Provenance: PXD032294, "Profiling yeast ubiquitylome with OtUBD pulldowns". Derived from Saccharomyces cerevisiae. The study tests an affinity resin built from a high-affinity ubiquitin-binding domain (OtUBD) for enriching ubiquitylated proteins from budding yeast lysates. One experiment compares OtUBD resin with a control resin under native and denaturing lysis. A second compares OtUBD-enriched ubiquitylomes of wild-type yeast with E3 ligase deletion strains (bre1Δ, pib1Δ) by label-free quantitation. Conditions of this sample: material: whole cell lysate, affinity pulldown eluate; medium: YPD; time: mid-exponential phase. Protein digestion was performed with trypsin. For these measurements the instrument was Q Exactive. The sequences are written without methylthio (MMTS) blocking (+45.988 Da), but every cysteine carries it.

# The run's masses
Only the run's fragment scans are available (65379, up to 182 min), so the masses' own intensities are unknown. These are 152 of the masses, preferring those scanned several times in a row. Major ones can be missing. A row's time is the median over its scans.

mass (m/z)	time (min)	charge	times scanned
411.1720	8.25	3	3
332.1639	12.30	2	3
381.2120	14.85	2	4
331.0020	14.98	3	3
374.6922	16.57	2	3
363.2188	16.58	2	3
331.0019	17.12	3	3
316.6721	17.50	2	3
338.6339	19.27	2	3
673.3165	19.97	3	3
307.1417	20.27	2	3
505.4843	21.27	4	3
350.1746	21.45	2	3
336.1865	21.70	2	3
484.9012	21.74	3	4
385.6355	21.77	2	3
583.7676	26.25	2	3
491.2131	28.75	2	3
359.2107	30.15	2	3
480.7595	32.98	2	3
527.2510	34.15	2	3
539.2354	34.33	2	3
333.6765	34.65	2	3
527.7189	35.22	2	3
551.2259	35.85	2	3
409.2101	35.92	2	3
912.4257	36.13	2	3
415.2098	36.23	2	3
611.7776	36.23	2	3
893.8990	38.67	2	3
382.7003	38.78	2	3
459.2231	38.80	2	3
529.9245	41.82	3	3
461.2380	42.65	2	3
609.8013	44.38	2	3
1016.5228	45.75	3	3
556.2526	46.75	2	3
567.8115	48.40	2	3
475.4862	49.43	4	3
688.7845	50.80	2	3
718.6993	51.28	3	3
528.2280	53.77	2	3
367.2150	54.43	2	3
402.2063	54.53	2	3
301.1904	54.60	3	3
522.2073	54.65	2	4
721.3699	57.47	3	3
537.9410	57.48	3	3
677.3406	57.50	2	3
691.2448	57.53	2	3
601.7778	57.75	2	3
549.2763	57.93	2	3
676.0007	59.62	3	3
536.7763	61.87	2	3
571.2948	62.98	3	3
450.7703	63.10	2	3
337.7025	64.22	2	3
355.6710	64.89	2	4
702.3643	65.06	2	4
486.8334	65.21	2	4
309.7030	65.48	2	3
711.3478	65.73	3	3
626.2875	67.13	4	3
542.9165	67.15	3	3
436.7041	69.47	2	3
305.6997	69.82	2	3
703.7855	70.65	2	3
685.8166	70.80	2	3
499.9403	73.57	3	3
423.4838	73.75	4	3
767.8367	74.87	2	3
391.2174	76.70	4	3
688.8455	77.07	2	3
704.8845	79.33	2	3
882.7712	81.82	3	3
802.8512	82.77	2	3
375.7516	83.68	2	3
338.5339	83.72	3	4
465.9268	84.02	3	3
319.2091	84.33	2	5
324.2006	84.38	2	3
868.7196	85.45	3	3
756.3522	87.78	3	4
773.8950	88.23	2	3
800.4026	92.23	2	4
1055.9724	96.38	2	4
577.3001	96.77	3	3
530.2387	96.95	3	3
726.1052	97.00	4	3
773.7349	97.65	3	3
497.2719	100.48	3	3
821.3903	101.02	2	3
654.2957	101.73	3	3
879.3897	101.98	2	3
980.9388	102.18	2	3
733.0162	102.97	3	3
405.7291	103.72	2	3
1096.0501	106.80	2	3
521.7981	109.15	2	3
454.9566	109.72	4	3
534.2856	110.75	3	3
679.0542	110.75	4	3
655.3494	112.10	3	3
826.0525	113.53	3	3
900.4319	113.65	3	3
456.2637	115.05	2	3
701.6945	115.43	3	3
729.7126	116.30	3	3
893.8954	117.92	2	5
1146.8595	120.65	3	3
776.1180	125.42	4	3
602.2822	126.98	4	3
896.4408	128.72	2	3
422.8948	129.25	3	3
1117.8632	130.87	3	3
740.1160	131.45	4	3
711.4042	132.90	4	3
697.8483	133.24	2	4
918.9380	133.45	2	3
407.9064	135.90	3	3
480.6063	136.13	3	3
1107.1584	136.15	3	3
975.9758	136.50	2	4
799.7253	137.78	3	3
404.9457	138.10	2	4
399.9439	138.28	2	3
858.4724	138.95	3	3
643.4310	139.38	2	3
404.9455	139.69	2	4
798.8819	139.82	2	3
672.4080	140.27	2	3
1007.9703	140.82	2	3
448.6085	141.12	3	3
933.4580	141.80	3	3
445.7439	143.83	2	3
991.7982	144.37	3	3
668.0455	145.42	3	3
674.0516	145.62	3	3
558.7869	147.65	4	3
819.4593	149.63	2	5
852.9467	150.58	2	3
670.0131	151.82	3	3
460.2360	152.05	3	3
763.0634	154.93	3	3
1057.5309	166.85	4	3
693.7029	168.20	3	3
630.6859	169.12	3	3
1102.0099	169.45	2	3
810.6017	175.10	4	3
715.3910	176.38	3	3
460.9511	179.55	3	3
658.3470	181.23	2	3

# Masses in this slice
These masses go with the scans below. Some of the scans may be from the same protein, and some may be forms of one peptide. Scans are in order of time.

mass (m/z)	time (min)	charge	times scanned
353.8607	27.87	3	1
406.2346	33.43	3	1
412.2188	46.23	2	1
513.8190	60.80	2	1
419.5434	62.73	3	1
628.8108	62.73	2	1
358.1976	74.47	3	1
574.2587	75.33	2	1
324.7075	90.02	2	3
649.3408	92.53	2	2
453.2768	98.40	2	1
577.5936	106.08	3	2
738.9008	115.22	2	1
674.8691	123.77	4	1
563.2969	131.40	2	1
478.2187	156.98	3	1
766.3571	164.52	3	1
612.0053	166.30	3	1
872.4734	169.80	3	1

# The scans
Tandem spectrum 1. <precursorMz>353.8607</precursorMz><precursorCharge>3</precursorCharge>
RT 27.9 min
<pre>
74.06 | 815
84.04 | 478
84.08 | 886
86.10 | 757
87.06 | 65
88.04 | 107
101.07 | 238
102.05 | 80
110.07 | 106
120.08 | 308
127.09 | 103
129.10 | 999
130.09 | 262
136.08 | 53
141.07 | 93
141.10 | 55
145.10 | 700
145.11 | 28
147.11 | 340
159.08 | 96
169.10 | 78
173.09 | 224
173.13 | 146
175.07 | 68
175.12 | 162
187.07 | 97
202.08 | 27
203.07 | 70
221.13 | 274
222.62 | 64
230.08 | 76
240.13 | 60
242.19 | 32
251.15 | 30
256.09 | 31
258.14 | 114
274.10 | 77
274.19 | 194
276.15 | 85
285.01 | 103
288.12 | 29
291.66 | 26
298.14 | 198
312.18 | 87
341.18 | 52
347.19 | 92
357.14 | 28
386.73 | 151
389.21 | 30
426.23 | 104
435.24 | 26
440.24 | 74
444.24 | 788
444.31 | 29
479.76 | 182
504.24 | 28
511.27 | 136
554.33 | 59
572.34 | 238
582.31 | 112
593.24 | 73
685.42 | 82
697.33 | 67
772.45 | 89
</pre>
Rank 1: TADSIKPAEK
Reliability: 99%
Other contenders: none close
Source protein: ATP-dependent RNA helicase DBP5 (DBP5, P20449)
Labelled peaks: 74.06 (y1(2+)), 84.04 (imm. E-18), 84.08 (imm. K-17), 86.10 (imm. L/I), 88.04 (imm. D), 102.05 (imm. E), 129.10 (y1-18), 130.09 (y1-17), 141.10 (int PA-28), 145.10 (a2), 147.11 (y1), 159.08 (int AD-28), 169.10 (int PA), 173.09 (b2), 175.07 (int DS-28), 187.07 (int AD), 203.07 (int DS), 222.62 (y4(2+)), 242.19 (int IK), 256.09 (int ADS-18), 258.14 (y2-18), 274.10 (int ADS), 276.15 (y2), 288.12 (b3), 298.14 (int PAE), 347.19 (y3), 357.14 (b4-18), 386.73 (y7(2+)), 426.23 (y4-18), 435.24 (y8-18(2+)), 444.24 (y4), 479.76 (y9(2+)), 554.33 (y5-18), 572.34 (y5), 685.42 (y6), 772.45 (y7)

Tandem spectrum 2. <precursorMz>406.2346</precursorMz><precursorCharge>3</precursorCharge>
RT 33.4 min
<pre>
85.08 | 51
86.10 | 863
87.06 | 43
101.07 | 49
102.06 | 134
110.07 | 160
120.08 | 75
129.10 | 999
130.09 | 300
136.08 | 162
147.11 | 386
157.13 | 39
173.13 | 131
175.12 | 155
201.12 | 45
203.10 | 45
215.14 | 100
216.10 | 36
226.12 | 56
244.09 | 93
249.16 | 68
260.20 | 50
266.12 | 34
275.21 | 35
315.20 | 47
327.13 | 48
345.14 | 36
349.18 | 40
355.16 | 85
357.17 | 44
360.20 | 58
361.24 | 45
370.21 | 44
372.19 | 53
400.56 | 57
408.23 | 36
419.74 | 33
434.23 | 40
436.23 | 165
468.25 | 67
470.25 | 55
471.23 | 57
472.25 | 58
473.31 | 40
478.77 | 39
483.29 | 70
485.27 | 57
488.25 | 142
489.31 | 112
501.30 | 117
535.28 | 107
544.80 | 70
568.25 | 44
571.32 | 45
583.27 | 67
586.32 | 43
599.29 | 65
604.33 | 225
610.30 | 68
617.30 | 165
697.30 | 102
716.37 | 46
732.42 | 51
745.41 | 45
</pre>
Rank 1: KNELKDGATIK
Reliability: 99%
Other contenders: none close
Source protein: DNA-directed RNA polymerase I subunit RPA12 (RPA12, P32529)
Labelled peaks: 86.10 (imm. L/I), 87.06 (imm. N), 102.06 (imm. E), 129.10 (y1-18), 130.09 (y1-17), 147.11 (y1), 226.12 (b2-17), 244.09 (int DGA), 260.20 (y2), 345.14 (int DGAT), 355.16 (b3-17), 357.17 (int NEL), 361.24 (y3), 372.19 (b3), 400.56 (parent-17(3+)), 468.25 (b4-17), 470.25 (b9-18(2+)), 478.77 (y9-18(2+)), 485.27 (b4), 544.80 (y10(2+)), 586.32 (y6-18), 604.33 (y6), 732.42 (y7)

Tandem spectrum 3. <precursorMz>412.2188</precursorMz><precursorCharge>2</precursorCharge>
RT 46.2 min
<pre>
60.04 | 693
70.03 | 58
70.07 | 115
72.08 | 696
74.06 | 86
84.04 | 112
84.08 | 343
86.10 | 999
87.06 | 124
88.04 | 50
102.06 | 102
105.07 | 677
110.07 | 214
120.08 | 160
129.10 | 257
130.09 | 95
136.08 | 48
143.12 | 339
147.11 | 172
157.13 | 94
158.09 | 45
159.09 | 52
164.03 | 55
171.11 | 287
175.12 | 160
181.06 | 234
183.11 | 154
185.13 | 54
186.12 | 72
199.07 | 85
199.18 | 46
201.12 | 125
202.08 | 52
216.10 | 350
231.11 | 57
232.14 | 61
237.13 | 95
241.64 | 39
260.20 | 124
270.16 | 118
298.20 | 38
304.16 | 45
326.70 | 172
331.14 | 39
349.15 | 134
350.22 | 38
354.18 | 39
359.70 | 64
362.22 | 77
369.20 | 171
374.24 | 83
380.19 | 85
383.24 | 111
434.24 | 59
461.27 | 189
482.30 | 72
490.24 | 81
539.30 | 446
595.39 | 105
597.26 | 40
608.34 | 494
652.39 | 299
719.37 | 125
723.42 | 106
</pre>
Rank 1: SQFSNLK
Reliability: 99%
Other contenders: none close
Source protein: DNA-directed RNA polymerase I subunit RPA12 (RPA12, P32529)
Labelled peaks: 60.04 (a1), 84.04 (imm. Q-17), 84.08 (imm. K-17), 86.10 (imm. L/I), 87.06 (imm. N), 120.08 (imm. F), 129.10 (y1-18), 130.09 (y1-17), 147.11 (y1), 199.07 (b2-17), 216.10 (b2), 260.20 (y2), 331.14 (int FSN-18), 349.15 (int FSN), 359.70 (y6-18(2+)), 374.24 (y3), 461.27 (y4), 608.34 (y5), 719.37 (y6-17)
Likely also present: VALGIHGR, charge 2, m/z 411.75; its peaks: 171.11 (b2), 175.12 (y1), 232.14 (y2), 369.20 (y3), 539.30 (y5), 652.39 (y6), 723.42 (y7)

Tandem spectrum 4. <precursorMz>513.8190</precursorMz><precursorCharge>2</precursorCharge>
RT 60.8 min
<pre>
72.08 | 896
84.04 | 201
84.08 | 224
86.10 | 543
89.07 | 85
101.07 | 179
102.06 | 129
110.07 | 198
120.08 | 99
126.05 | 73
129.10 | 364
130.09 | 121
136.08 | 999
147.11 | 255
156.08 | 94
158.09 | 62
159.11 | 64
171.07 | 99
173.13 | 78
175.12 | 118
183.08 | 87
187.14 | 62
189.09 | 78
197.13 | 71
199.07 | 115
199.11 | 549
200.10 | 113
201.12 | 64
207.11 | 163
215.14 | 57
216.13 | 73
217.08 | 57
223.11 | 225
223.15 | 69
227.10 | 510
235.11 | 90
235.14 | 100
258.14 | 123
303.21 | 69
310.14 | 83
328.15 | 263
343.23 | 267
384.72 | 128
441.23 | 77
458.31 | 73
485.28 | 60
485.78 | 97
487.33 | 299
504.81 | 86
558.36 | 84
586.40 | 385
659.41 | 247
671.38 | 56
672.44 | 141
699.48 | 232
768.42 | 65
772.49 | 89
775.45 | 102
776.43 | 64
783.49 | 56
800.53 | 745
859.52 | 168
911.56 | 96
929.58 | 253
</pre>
Rank 1: ISLPEALRK
Reliability: 45%
Other contenders: none close
Source protein: F-actin capping regulator BSP1 (BSP1, Q06604), if the peptide is right
Labelled peaks: 84.04 (imm. E-18), 84.08 (imm. K-17), 86.10 (imm. L/I), 102.06 (imm. E), 129.10 (y1-18), 130.09 (y1-17), 147.11 (y1), 173.13 (a2), 201.12 (b2), 303.21 (y2), 487.33 (y4), 504.81 (parent-18(2+))

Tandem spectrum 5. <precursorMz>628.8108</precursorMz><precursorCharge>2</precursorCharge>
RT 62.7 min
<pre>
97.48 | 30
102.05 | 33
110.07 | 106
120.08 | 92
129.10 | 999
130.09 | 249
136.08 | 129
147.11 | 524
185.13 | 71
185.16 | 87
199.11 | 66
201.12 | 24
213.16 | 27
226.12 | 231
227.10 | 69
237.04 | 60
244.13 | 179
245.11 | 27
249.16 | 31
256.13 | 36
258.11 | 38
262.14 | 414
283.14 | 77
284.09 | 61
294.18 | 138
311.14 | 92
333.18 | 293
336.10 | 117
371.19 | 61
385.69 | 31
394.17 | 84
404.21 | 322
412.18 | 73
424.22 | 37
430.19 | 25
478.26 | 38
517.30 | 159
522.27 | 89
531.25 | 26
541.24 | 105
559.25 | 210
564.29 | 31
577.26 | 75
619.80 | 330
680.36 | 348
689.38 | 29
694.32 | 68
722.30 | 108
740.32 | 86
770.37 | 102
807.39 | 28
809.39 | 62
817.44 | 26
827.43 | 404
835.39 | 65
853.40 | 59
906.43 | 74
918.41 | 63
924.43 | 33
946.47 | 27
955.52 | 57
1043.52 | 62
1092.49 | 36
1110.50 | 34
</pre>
Rank 1: EGDKFYIAADK
Reliability: 99%
Other contenders: none close
Source protein: H/ACA ribonucleoprotein complex subunit GAR1 (GAR1, P28007)
Labelled peaks: 102.05 (a1), 120.08 (imm. F), 129.10 (y1-18), 130.09 (y1-17), 136.08 (imm. Y), 147.11 (y1), 185.13 (int IA), 244.13 (y2-18), 245.11 (y2-17), 258.11 (int AAD), 262.14 (y2), 284.09 (b3-18), 311.14 (int FY), 333.18 (y3), 371.19 (int IAAD), 404.21 (y4), 412.18 (b4-18), 424.22 (int FYI), 430.19 (b4), 478.26 (y8(2+)), 517.30 (y5), 559.25 (b5-18), 564.29 (y10(2+)), 577.26 (b5), 619.80 (parent-18(2+)), 680.36 (y6), 722.30 (b6-18), 740.32 (b6), 827.43 (y7), 835.39 (b7-18), 853.40 (b7), 906.43 (b8-18), 924.43 (b8), 955.52 (y8), 1092.49 (b10-18), 1110.50 (b10)

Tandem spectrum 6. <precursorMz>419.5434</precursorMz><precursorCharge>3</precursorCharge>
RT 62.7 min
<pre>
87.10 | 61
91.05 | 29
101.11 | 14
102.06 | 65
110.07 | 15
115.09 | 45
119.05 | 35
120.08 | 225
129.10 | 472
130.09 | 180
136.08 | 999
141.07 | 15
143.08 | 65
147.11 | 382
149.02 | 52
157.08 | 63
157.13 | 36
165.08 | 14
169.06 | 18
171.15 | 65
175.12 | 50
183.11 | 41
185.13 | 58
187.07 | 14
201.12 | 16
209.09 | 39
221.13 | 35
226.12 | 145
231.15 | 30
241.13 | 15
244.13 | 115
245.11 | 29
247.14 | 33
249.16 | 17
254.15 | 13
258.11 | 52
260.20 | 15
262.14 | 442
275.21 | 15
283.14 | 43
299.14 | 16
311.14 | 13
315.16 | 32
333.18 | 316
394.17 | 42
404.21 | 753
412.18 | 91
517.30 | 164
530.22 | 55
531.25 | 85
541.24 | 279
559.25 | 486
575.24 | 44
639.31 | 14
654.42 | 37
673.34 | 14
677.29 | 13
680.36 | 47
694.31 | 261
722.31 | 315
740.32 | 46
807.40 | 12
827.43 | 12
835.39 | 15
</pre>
The same neutral mass as scan 5, in a different charge state and at about the same time. Shared peaks include scan 5's b6, y1, y2, y3, y4, y5, y6 and y7.
Rank 1: EGDKFYIAADK
Reliability: 99%
Other contenders: none close
Source protein: H/ACA ribonucleoprotein complex subunit GAR1 (GAR1, P28007)
Labelled peaks: 101.11 (imm. K), 102.06 (a1), 115.09 (int AA-28), 120.08 (imm. F), 129.10 (y1-18), 130.09 (y1-17), 136.08 (imm. Y), 143.08 (int AA), 147.11 (y1), 157.13 (int IA-28), 169.06 (b2-18), 185.13 (int IA), 187.07 (b2), 244.13 (y2-18), 245.11 (y2-17), 258.11 (int AAD), 262.14 (y2), 283.14 (int FY-28), 311.14 (int FY), 315.16 (y3-18), 333.18 (y3), 404.21 (y4), 412.18 (b4-18), 517.30 (y5), 559.25 (b5-18), 680.36 (y6), 722.31 (b6-18), 740.32 (b6), 827.43 (y7), 835.39 (b7-18)

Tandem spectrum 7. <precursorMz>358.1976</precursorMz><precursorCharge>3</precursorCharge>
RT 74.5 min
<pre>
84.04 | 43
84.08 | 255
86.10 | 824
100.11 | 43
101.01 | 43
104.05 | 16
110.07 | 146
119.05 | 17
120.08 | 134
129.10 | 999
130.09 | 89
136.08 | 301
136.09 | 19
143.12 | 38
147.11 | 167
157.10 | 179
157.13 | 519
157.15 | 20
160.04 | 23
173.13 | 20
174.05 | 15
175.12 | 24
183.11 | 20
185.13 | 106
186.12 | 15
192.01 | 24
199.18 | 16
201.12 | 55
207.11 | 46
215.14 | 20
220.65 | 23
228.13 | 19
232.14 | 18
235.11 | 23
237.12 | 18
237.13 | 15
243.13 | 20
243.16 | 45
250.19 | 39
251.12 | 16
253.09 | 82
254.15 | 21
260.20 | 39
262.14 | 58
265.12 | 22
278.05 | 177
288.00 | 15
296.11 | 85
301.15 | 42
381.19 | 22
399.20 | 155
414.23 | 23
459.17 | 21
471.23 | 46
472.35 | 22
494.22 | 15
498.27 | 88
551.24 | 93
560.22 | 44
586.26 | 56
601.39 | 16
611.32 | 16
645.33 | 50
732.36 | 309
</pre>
Rank 1: GVAISFVHDK
Reliability: 99%
Other contenders: none close
Source protein: ATP-dependent RNA helicase DBP5 (DBP5, P20449)
Labelled peaks: 84.08 (imm. K-17), 86.10 (imm. L/I), 110.07 (imm. H), 120.08 (imm. F), 129.10 (a2), 130.09 (y1-17), 147.11 (y1), 157.10 (b2), 157.13 (int AI-28), 173.13 (int IS-28), 183.11 (int IS-18), 185.13 (int AI), 201.12 (int IS), 207.11 (int SF-28), 228.13 (b3), 235.11 (int SF), 237.13 (int VH), 253.09 (int HD), 262.14 (y2), 381.19 (y3-18), 399.20 (y3), 471.23 (int SFVH), 498.27 (y4), 645.33 (y5), 732.36 (y6)
Likely also present: GKDLVTYCK, charge 3, m/z 358.18; its peaks: 186.12 (b2), 296.11 (y2), 301.15 (b3), 414.23 (b4), 459.17 (y3), 560.22 (y4)

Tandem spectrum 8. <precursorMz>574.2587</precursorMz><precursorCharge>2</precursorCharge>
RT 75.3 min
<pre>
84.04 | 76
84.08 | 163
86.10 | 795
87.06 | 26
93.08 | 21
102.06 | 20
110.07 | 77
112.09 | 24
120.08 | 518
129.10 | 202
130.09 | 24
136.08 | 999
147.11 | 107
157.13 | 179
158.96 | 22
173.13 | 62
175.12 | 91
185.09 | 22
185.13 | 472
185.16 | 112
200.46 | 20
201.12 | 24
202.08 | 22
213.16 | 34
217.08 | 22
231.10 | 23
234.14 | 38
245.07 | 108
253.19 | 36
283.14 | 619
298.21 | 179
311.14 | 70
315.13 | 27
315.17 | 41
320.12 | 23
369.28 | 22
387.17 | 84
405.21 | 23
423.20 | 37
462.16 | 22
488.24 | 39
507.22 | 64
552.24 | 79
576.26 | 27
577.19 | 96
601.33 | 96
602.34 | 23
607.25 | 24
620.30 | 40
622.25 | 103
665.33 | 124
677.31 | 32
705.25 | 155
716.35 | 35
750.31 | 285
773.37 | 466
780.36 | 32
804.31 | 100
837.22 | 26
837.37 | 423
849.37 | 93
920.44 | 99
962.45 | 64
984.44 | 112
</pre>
Rank 1: YFGDIEM[+15.9949]TR
Reliability: 99%
Other contenders: none close
Source protein: ATP-dependent RNA helicase DBP5 (DBP5, P20449)
Labelled peaks: 84.04 (imm. E-18), 86.10 (imm. L/I), 102.06 (imm. E), 112.09 (imm. R-17), 120.08 (imm. F), 136.08 (imm. Y), 175.12 (y1), 283.14 (a2), 311.14 (b2), 320.12 (int FGD), 423.20 (y3), 488.24 (y4-64), 552.24 (y4), 601.33 (y5-64), 665.33 (y5), 716.35 (y6-64), 773.37 (y7-64), 780.36 (y6), 837.37 (y7), 920.44 (y8-64), 984.44 (y8)

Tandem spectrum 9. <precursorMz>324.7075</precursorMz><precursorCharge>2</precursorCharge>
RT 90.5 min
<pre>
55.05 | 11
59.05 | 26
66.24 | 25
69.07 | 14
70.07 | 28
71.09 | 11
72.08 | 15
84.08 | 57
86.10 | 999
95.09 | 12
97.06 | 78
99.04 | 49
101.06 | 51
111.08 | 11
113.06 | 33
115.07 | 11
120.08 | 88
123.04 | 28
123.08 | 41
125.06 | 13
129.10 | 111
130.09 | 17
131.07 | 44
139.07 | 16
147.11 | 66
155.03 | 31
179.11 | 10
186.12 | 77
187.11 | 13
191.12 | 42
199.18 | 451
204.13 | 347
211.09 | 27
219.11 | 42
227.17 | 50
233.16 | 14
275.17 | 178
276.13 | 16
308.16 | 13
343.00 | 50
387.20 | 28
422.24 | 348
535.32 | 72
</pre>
Rank 1: unknown

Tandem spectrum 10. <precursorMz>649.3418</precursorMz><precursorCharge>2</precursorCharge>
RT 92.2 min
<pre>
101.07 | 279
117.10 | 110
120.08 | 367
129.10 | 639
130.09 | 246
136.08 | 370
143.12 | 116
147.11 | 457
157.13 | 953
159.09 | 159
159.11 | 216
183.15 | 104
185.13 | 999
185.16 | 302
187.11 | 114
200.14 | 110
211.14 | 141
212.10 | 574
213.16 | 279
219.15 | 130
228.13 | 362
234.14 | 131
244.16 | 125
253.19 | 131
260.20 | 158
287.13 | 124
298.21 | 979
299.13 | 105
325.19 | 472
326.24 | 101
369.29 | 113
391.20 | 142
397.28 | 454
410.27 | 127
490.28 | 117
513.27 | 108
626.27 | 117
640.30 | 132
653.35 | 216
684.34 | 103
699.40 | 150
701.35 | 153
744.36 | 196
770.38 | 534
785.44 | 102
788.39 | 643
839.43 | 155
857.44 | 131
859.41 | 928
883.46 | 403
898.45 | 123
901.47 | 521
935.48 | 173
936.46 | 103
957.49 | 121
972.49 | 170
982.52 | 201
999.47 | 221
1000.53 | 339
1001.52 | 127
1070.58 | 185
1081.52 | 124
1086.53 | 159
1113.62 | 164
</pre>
Rank 1: SAQITLYYNPK
Reliability: 90%
Other contenders: none close
Source protein: Diphthine--ammonia ligase (DPH6, Q12429)
Labelled peaks: 101.07 (imm. Q), 129.10 (y1-18), 130.09 (y1-17), 136.08 (imm. Y), 147.11 (y1), 244.16 (y2), 287.13 (b3), 684.34 (y5), 898.45 (y7)

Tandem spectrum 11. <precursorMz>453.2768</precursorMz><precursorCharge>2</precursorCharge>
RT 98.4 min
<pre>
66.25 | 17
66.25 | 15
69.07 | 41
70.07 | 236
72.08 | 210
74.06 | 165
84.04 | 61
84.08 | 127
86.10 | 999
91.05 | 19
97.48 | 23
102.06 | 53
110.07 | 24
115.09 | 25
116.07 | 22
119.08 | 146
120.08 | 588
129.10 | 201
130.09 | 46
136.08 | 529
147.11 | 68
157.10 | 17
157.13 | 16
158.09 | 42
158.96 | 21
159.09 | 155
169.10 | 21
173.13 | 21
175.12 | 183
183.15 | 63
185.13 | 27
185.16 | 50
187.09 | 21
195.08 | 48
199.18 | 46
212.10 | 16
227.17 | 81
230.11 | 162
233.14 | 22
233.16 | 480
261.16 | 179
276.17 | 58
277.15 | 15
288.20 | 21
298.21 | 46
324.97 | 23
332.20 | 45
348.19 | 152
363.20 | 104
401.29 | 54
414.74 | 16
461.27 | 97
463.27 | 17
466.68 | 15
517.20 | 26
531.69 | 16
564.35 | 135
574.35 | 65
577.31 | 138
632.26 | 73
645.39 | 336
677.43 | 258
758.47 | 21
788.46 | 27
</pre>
Rank 1: FIALISGGK
Reliability: 99%
Other contenders: none close
Source protein: Diphthine--ammonia ligase (DPH6, Q12429)
Labelled peaks: 84.08 (imm. K-17), 86.10 (imm. L/I), 120.08 (imm. F), 129.10 (y1-18), 130.09 (y1-17), 147.11 (y1), 157.13 (int IA-28), 185.13 (int IA), 199.18 (int LI-28), 227.17 (int LI), 233.16 (a2), 261.16 (b2), 298.21 (int IAL), 332.20 (b3), 348.19 (y4), 461.27 (y5), 574.35 (y6), 645.39 (b6), 758.47 (y8)

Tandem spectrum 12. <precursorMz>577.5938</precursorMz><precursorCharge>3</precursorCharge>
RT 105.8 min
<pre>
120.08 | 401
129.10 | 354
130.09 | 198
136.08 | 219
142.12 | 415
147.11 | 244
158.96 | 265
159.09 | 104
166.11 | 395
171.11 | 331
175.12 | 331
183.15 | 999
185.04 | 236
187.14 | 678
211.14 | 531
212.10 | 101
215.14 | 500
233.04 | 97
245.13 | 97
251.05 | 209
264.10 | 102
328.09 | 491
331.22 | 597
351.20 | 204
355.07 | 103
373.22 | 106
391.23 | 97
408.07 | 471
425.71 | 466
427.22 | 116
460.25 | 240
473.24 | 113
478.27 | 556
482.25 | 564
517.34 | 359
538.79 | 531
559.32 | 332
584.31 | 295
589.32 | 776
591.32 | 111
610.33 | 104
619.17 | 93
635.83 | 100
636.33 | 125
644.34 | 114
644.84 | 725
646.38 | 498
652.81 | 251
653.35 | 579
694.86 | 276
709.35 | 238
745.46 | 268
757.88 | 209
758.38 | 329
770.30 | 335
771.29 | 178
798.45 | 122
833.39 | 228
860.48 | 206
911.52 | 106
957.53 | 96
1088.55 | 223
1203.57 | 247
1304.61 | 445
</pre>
Rank 1: ECM[+15.9949]QTLLGFEADRR
Reliability: 99%
Other contenders: none close
Source protein: V-type proton ATPase subunit d (VMA6, P32366)
Labelled peaks: 120.08 (imm. F), 166.11 (y2(2+)), 175.12 (y1), 251.05 (a2), 331.22 (y2), 408.07 (b3-18), 425.71 (y7(2+)), 482.25 (y8(2+)), 538.79 (y9(2+)), 589.32 (y10(2+)), 644.34 (y11-18(2+)), 644.84 (y11-17(2+)), 653.35 (y11(2+)), 833.39 (y7-17)

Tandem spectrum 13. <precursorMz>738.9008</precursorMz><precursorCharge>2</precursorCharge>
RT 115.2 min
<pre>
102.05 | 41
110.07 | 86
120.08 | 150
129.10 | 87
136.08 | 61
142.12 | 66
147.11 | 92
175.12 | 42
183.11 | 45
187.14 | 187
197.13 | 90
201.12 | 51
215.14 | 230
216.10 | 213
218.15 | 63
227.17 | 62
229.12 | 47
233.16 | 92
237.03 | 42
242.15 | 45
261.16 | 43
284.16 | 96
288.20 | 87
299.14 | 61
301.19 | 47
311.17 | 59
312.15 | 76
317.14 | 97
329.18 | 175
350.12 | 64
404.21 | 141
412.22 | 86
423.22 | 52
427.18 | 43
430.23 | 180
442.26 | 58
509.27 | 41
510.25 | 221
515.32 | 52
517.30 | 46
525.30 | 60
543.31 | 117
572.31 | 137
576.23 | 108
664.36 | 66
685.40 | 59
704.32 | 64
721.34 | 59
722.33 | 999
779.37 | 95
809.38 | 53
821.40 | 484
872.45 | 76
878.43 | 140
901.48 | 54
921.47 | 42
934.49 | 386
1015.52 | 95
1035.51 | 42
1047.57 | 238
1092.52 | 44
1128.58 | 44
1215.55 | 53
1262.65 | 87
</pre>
Rank 1: ITSQLIVPDSFEK
Reliability: 99%
Other contenders: none close
Source protein: ATP-dependent RNA helicase DBP5 (DBP5, P20449)
Labelled peaks: 102.05 (imm. E), 120.08 (imm. F), 129.10 (y1-18), 147.11 (y1), 187.14 (a2), 197.13 (b2-18), 215.14 (b2), 216.10 (int SQ), 227.17 (int LI), 242.15 (int QL), 284.16 (b3-18), 299.14 (int TSQ-18), 311.17 (int SQL-18), 312.15 (int VPD), 317.14 (int TSQ), 329.18 (int SQL), 412.22 (b4-18), 423.22 (y3), 430.23 (b4), 442.26 (int SQLI), 510.25 (y4), 515.32 (a5), 525.30 (b5-18), 543.31 (b5), 576.23 (int PDSFE), 704.32 (y6-18), 722.33 (y6), 821.40 (y7), 934.49 (y8), 1047.57 (y9), 1262.65 (y11)

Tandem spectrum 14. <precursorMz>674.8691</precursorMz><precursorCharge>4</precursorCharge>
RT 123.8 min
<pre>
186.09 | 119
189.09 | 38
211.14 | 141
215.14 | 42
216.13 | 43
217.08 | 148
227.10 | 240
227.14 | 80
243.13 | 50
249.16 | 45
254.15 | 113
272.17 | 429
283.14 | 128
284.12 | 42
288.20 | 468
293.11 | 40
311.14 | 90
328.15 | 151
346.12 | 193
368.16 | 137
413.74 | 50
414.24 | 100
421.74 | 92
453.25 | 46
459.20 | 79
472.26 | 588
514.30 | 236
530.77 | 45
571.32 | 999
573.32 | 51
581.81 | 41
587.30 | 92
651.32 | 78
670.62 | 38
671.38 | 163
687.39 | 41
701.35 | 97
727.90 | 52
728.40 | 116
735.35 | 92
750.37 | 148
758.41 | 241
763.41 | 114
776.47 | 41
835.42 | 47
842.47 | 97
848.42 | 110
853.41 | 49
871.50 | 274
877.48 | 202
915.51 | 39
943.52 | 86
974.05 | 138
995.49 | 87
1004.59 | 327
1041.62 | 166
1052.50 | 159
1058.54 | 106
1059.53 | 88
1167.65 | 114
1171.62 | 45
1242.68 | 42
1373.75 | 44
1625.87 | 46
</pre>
Rank 1: no confident match

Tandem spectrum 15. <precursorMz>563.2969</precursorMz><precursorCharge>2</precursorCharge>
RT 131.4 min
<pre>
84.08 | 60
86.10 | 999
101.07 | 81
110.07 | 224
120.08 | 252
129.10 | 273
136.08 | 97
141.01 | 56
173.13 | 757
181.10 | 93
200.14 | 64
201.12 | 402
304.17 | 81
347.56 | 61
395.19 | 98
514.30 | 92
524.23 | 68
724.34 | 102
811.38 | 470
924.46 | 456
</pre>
Rank 1: no confident match

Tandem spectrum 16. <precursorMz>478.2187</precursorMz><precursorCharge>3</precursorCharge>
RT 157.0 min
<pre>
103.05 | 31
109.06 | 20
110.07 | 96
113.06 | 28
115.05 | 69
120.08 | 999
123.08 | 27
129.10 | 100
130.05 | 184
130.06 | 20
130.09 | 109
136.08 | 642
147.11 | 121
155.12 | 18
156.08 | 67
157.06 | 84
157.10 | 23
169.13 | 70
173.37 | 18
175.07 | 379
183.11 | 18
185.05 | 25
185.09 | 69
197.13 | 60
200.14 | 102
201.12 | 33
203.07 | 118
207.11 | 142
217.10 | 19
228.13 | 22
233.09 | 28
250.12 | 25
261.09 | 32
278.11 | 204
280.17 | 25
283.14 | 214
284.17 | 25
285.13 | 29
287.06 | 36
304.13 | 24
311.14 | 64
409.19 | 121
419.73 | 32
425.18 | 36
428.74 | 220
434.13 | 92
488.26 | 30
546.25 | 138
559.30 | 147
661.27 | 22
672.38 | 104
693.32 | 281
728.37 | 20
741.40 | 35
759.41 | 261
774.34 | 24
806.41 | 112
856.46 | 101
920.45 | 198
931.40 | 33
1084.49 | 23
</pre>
Rank 1: DSFYNIFHCLK
Reliability: 99%
Other contenders: none close
Source protein: Diphthine--ammonia ligase (DPH6, Q12429)
Labelled peaks: 110.07 (imm. H), 120.08 (imm. F), 129.10 (y1-18), 130.09 (y1-17), 136.08 (imm. Y), 147.11 (y1), 175.07 (a2), 185.05 (b2-18), 200.14 (int NI-28), 203.07 (b2), 228.13 (int NI), 250.12 (int YN-28), 278.11 (int YN), 283.14 (int FY-28), 285.13 (int FH), 287.06 (int HC), 311.14 (int FY), 409.19 (y3), 425.18 (int FYN), 434.13 (int FHC), 546.25 (y4), 693.32 (y5), 806.41 (y6), 920.45 (y7)

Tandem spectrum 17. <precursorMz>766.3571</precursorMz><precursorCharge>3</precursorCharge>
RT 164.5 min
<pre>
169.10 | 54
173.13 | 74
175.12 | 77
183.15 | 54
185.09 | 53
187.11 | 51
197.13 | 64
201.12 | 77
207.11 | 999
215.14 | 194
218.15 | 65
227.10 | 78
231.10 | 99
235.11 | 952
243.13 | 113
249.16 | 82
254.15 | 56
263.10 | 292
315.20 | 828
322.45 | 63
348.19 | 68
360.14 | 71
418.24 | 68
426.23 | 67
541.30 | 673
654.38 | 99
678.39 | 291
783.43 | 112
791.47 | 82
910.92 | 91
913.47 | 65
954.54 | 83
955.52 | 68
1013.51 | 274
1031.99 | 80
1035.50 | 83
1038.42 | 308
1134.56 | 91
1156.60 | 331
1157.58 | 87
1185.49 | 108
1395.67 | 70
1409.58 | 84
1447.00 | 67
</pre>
Rank 1: AYLEDFYNFVTEEIPEPAK and a sodium ion in place of a proton (+21.982 Da), position not fixed by the fragments
Reliability: 90%
Other contenders: none close
Source protein: V-type proton ATPase subunit d (VMA6, P32366)
Labelled peaks: 169.10 (int PA), 201.12 (y2-17), 207.11 (a2), 215.14 (int LE-28), 218.15 (y2), 227.10 (int PE), 235.11 (b2), 243.13 (int LE), 263.10 (int DF), 315.20 (y3), 348.19 (b3), 426.23 (y4-18), 541.30 (y5), 654.38 (y6), 783.43 (y7), 910.92 (y15(2+)), 1031.99 (y17(2+)), 1035.50 (y9), 1134.56 (y10), 1395.67 (y12)

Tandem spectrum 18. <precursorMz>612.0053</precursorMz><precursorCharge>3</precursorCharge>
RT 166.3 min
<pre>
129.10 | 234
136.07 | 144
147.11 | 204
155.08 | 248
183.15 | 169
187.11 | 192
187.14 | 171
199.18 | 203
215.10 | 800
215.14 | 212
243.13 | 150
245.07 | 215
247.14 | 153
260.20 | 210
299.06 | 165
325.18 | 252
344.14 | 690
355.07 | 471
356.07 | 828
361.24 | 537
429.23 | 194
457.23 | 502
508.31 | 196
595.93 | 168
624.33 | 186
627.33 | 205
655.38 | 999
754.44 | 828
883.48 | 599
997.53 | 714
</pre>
Rank 1: VDEILGPLNEVFFTIK
Reliability: 99%
Other contenders: none close
Source protein: H/ACA ribonucleoprotein complex subunit GAR1 (GAR1, P28007)
Labelled peaks: 129.10 (y1-18), 147.11 (y1), 155.08 (int GP), 187.11 (a2), 187.14 (int TI-28), 215.10 (b2), 215.14 (int TI), 243.13 (int EI), 245.07 (int DE), 260.20 (y2), 325.18 (int PLN), 344.14 (b3), 361.24 (y3), 429.23 (a4), 457.23 (b4), 508.31 (y4), 624.33 (y11-17(2+)), 627.33 (b6), 655.38 (y5), 754.44 (y6), 883.48 (y7), 997.53 (y8)

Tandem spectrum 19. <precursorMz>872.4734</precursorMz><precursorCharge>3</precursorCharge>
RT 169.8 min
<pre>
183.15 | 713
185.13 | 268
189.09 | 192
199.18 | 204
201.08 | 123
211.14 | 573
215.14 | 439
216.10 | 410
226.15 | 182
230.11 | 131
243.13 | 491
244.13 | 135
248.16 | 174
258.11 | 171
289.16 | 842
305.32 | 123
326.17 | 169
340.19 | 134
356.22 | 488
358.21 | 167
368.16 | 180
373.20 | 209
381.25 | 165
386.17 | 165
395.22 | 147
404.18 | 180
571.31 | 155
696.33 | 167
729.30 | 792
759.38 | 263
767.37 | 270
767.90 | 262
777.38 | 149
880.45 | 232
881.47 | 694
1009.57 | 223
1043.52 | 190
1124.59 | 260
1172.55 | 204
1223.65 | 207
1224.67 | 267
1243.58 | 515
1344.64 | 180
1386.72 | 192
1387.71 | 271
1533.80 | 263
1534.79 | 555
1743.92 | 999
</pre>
Rank 1: TSSGALELLPIFYVDKPLEFFTK
Reliability: 99%
Other contenders: none close
Source protein: rRNA methyltransferase 1, mitochondrial (MRM1, P25270)
Labelled peaks: 189.09 (b2), 216.10 (int SGA), 248.16 (y2), 258.11 (b3-18), 356.22 (int LEL), 358.21 (int PIF), 386.17 (b5-18), 395.22 (y3), 404.18 (b5), 759.38 (b8), 881.47 (y7), 1009.57 (y8), 1124.59 (y9), 1223.65 (y10), 1224.67 (y10 isotope), 1386.72 (y11), 1533.80 (y12), 1743.92 (y14)

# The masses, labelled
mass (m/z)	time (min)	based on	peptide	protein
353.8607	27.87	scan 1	TADSIKPAEK	DBP5
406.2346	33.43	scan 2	KNELKDGATIK	RPA12
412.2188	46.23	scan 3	SQFSNLK	RPA12
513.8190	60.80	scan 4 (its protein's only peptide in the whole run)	ISLPEALRK (only a guess)	BSP1, if the peptide is right (rests on one peptide)
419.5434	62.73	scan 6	EGDKFYIAADK	GAR1
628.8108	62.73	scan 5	EGDKFYIAADK	GAR1
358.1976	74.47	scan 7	GVAISFVHDK	DBP5
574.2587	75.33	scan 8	YFGDIEM[+15.9949]TR	DBP5
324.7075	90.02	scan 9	not assigned	-
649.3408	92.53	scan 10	SAQITLYYNPK	DPH6
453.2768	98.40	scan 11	FIALISGGK	DPH6
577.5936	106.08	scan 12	ECM[+15.9949]QTLLGFEADRR	VMA6
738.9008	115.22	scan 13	ITSQLIVPDSFEK	DBP5
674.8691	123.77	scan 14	not assigned	-
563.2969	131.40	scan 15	not assigned	-
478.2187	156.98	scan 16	DSFYNIFHCLK	DPH6
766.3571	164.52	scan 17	AYLEDFYNFVTEEIPEPAK, carrying a sodium ion in place of a proton (+21.982 Da) at an undetermined site	VMA6
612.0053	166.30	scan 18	VDEILGPLNEVFFTIK	GAR1
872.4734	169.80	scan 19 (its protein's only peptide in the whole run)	TSSGALELLPIFYVDKPLEFFTK	MRM1 (rests on one peptide)

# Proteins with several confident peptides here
- Scans 1, 7, 8 and 13: 4 peptides of ATP-dependent RNA helicase DBP5 (DBP5, P20449). These scans cover residues 40-49, 191-203, 434-443 and 455-463 of its 482 residues.
- Scans 2 and 3: 2 peptides of DNA-directed RNA polymerase I subunit RPA12 (RPA12, P32529). These scans cover residues 40-46 and 73-83 of its 125 residues.
- Scans 5, 6 and 18: 2 peptides of H/ACA ribonucleoprotein complex subunit GAR1 (GAR1, P28007). These scans cover residues 78-93 and 105-115 of its 205 residues.
- Scans 10, 11 and 16: 3 peptides of Diphthine--ammonia ligase (DPH6, Q12429). These scans cover residues 3-22 and 642-652 of its 685 residues.
- Scans 12 and 17: 2 peptides of V-type proton ATPase subunit d (VMA6, P32366). These scans cover residues 187-219 of its 345 residues.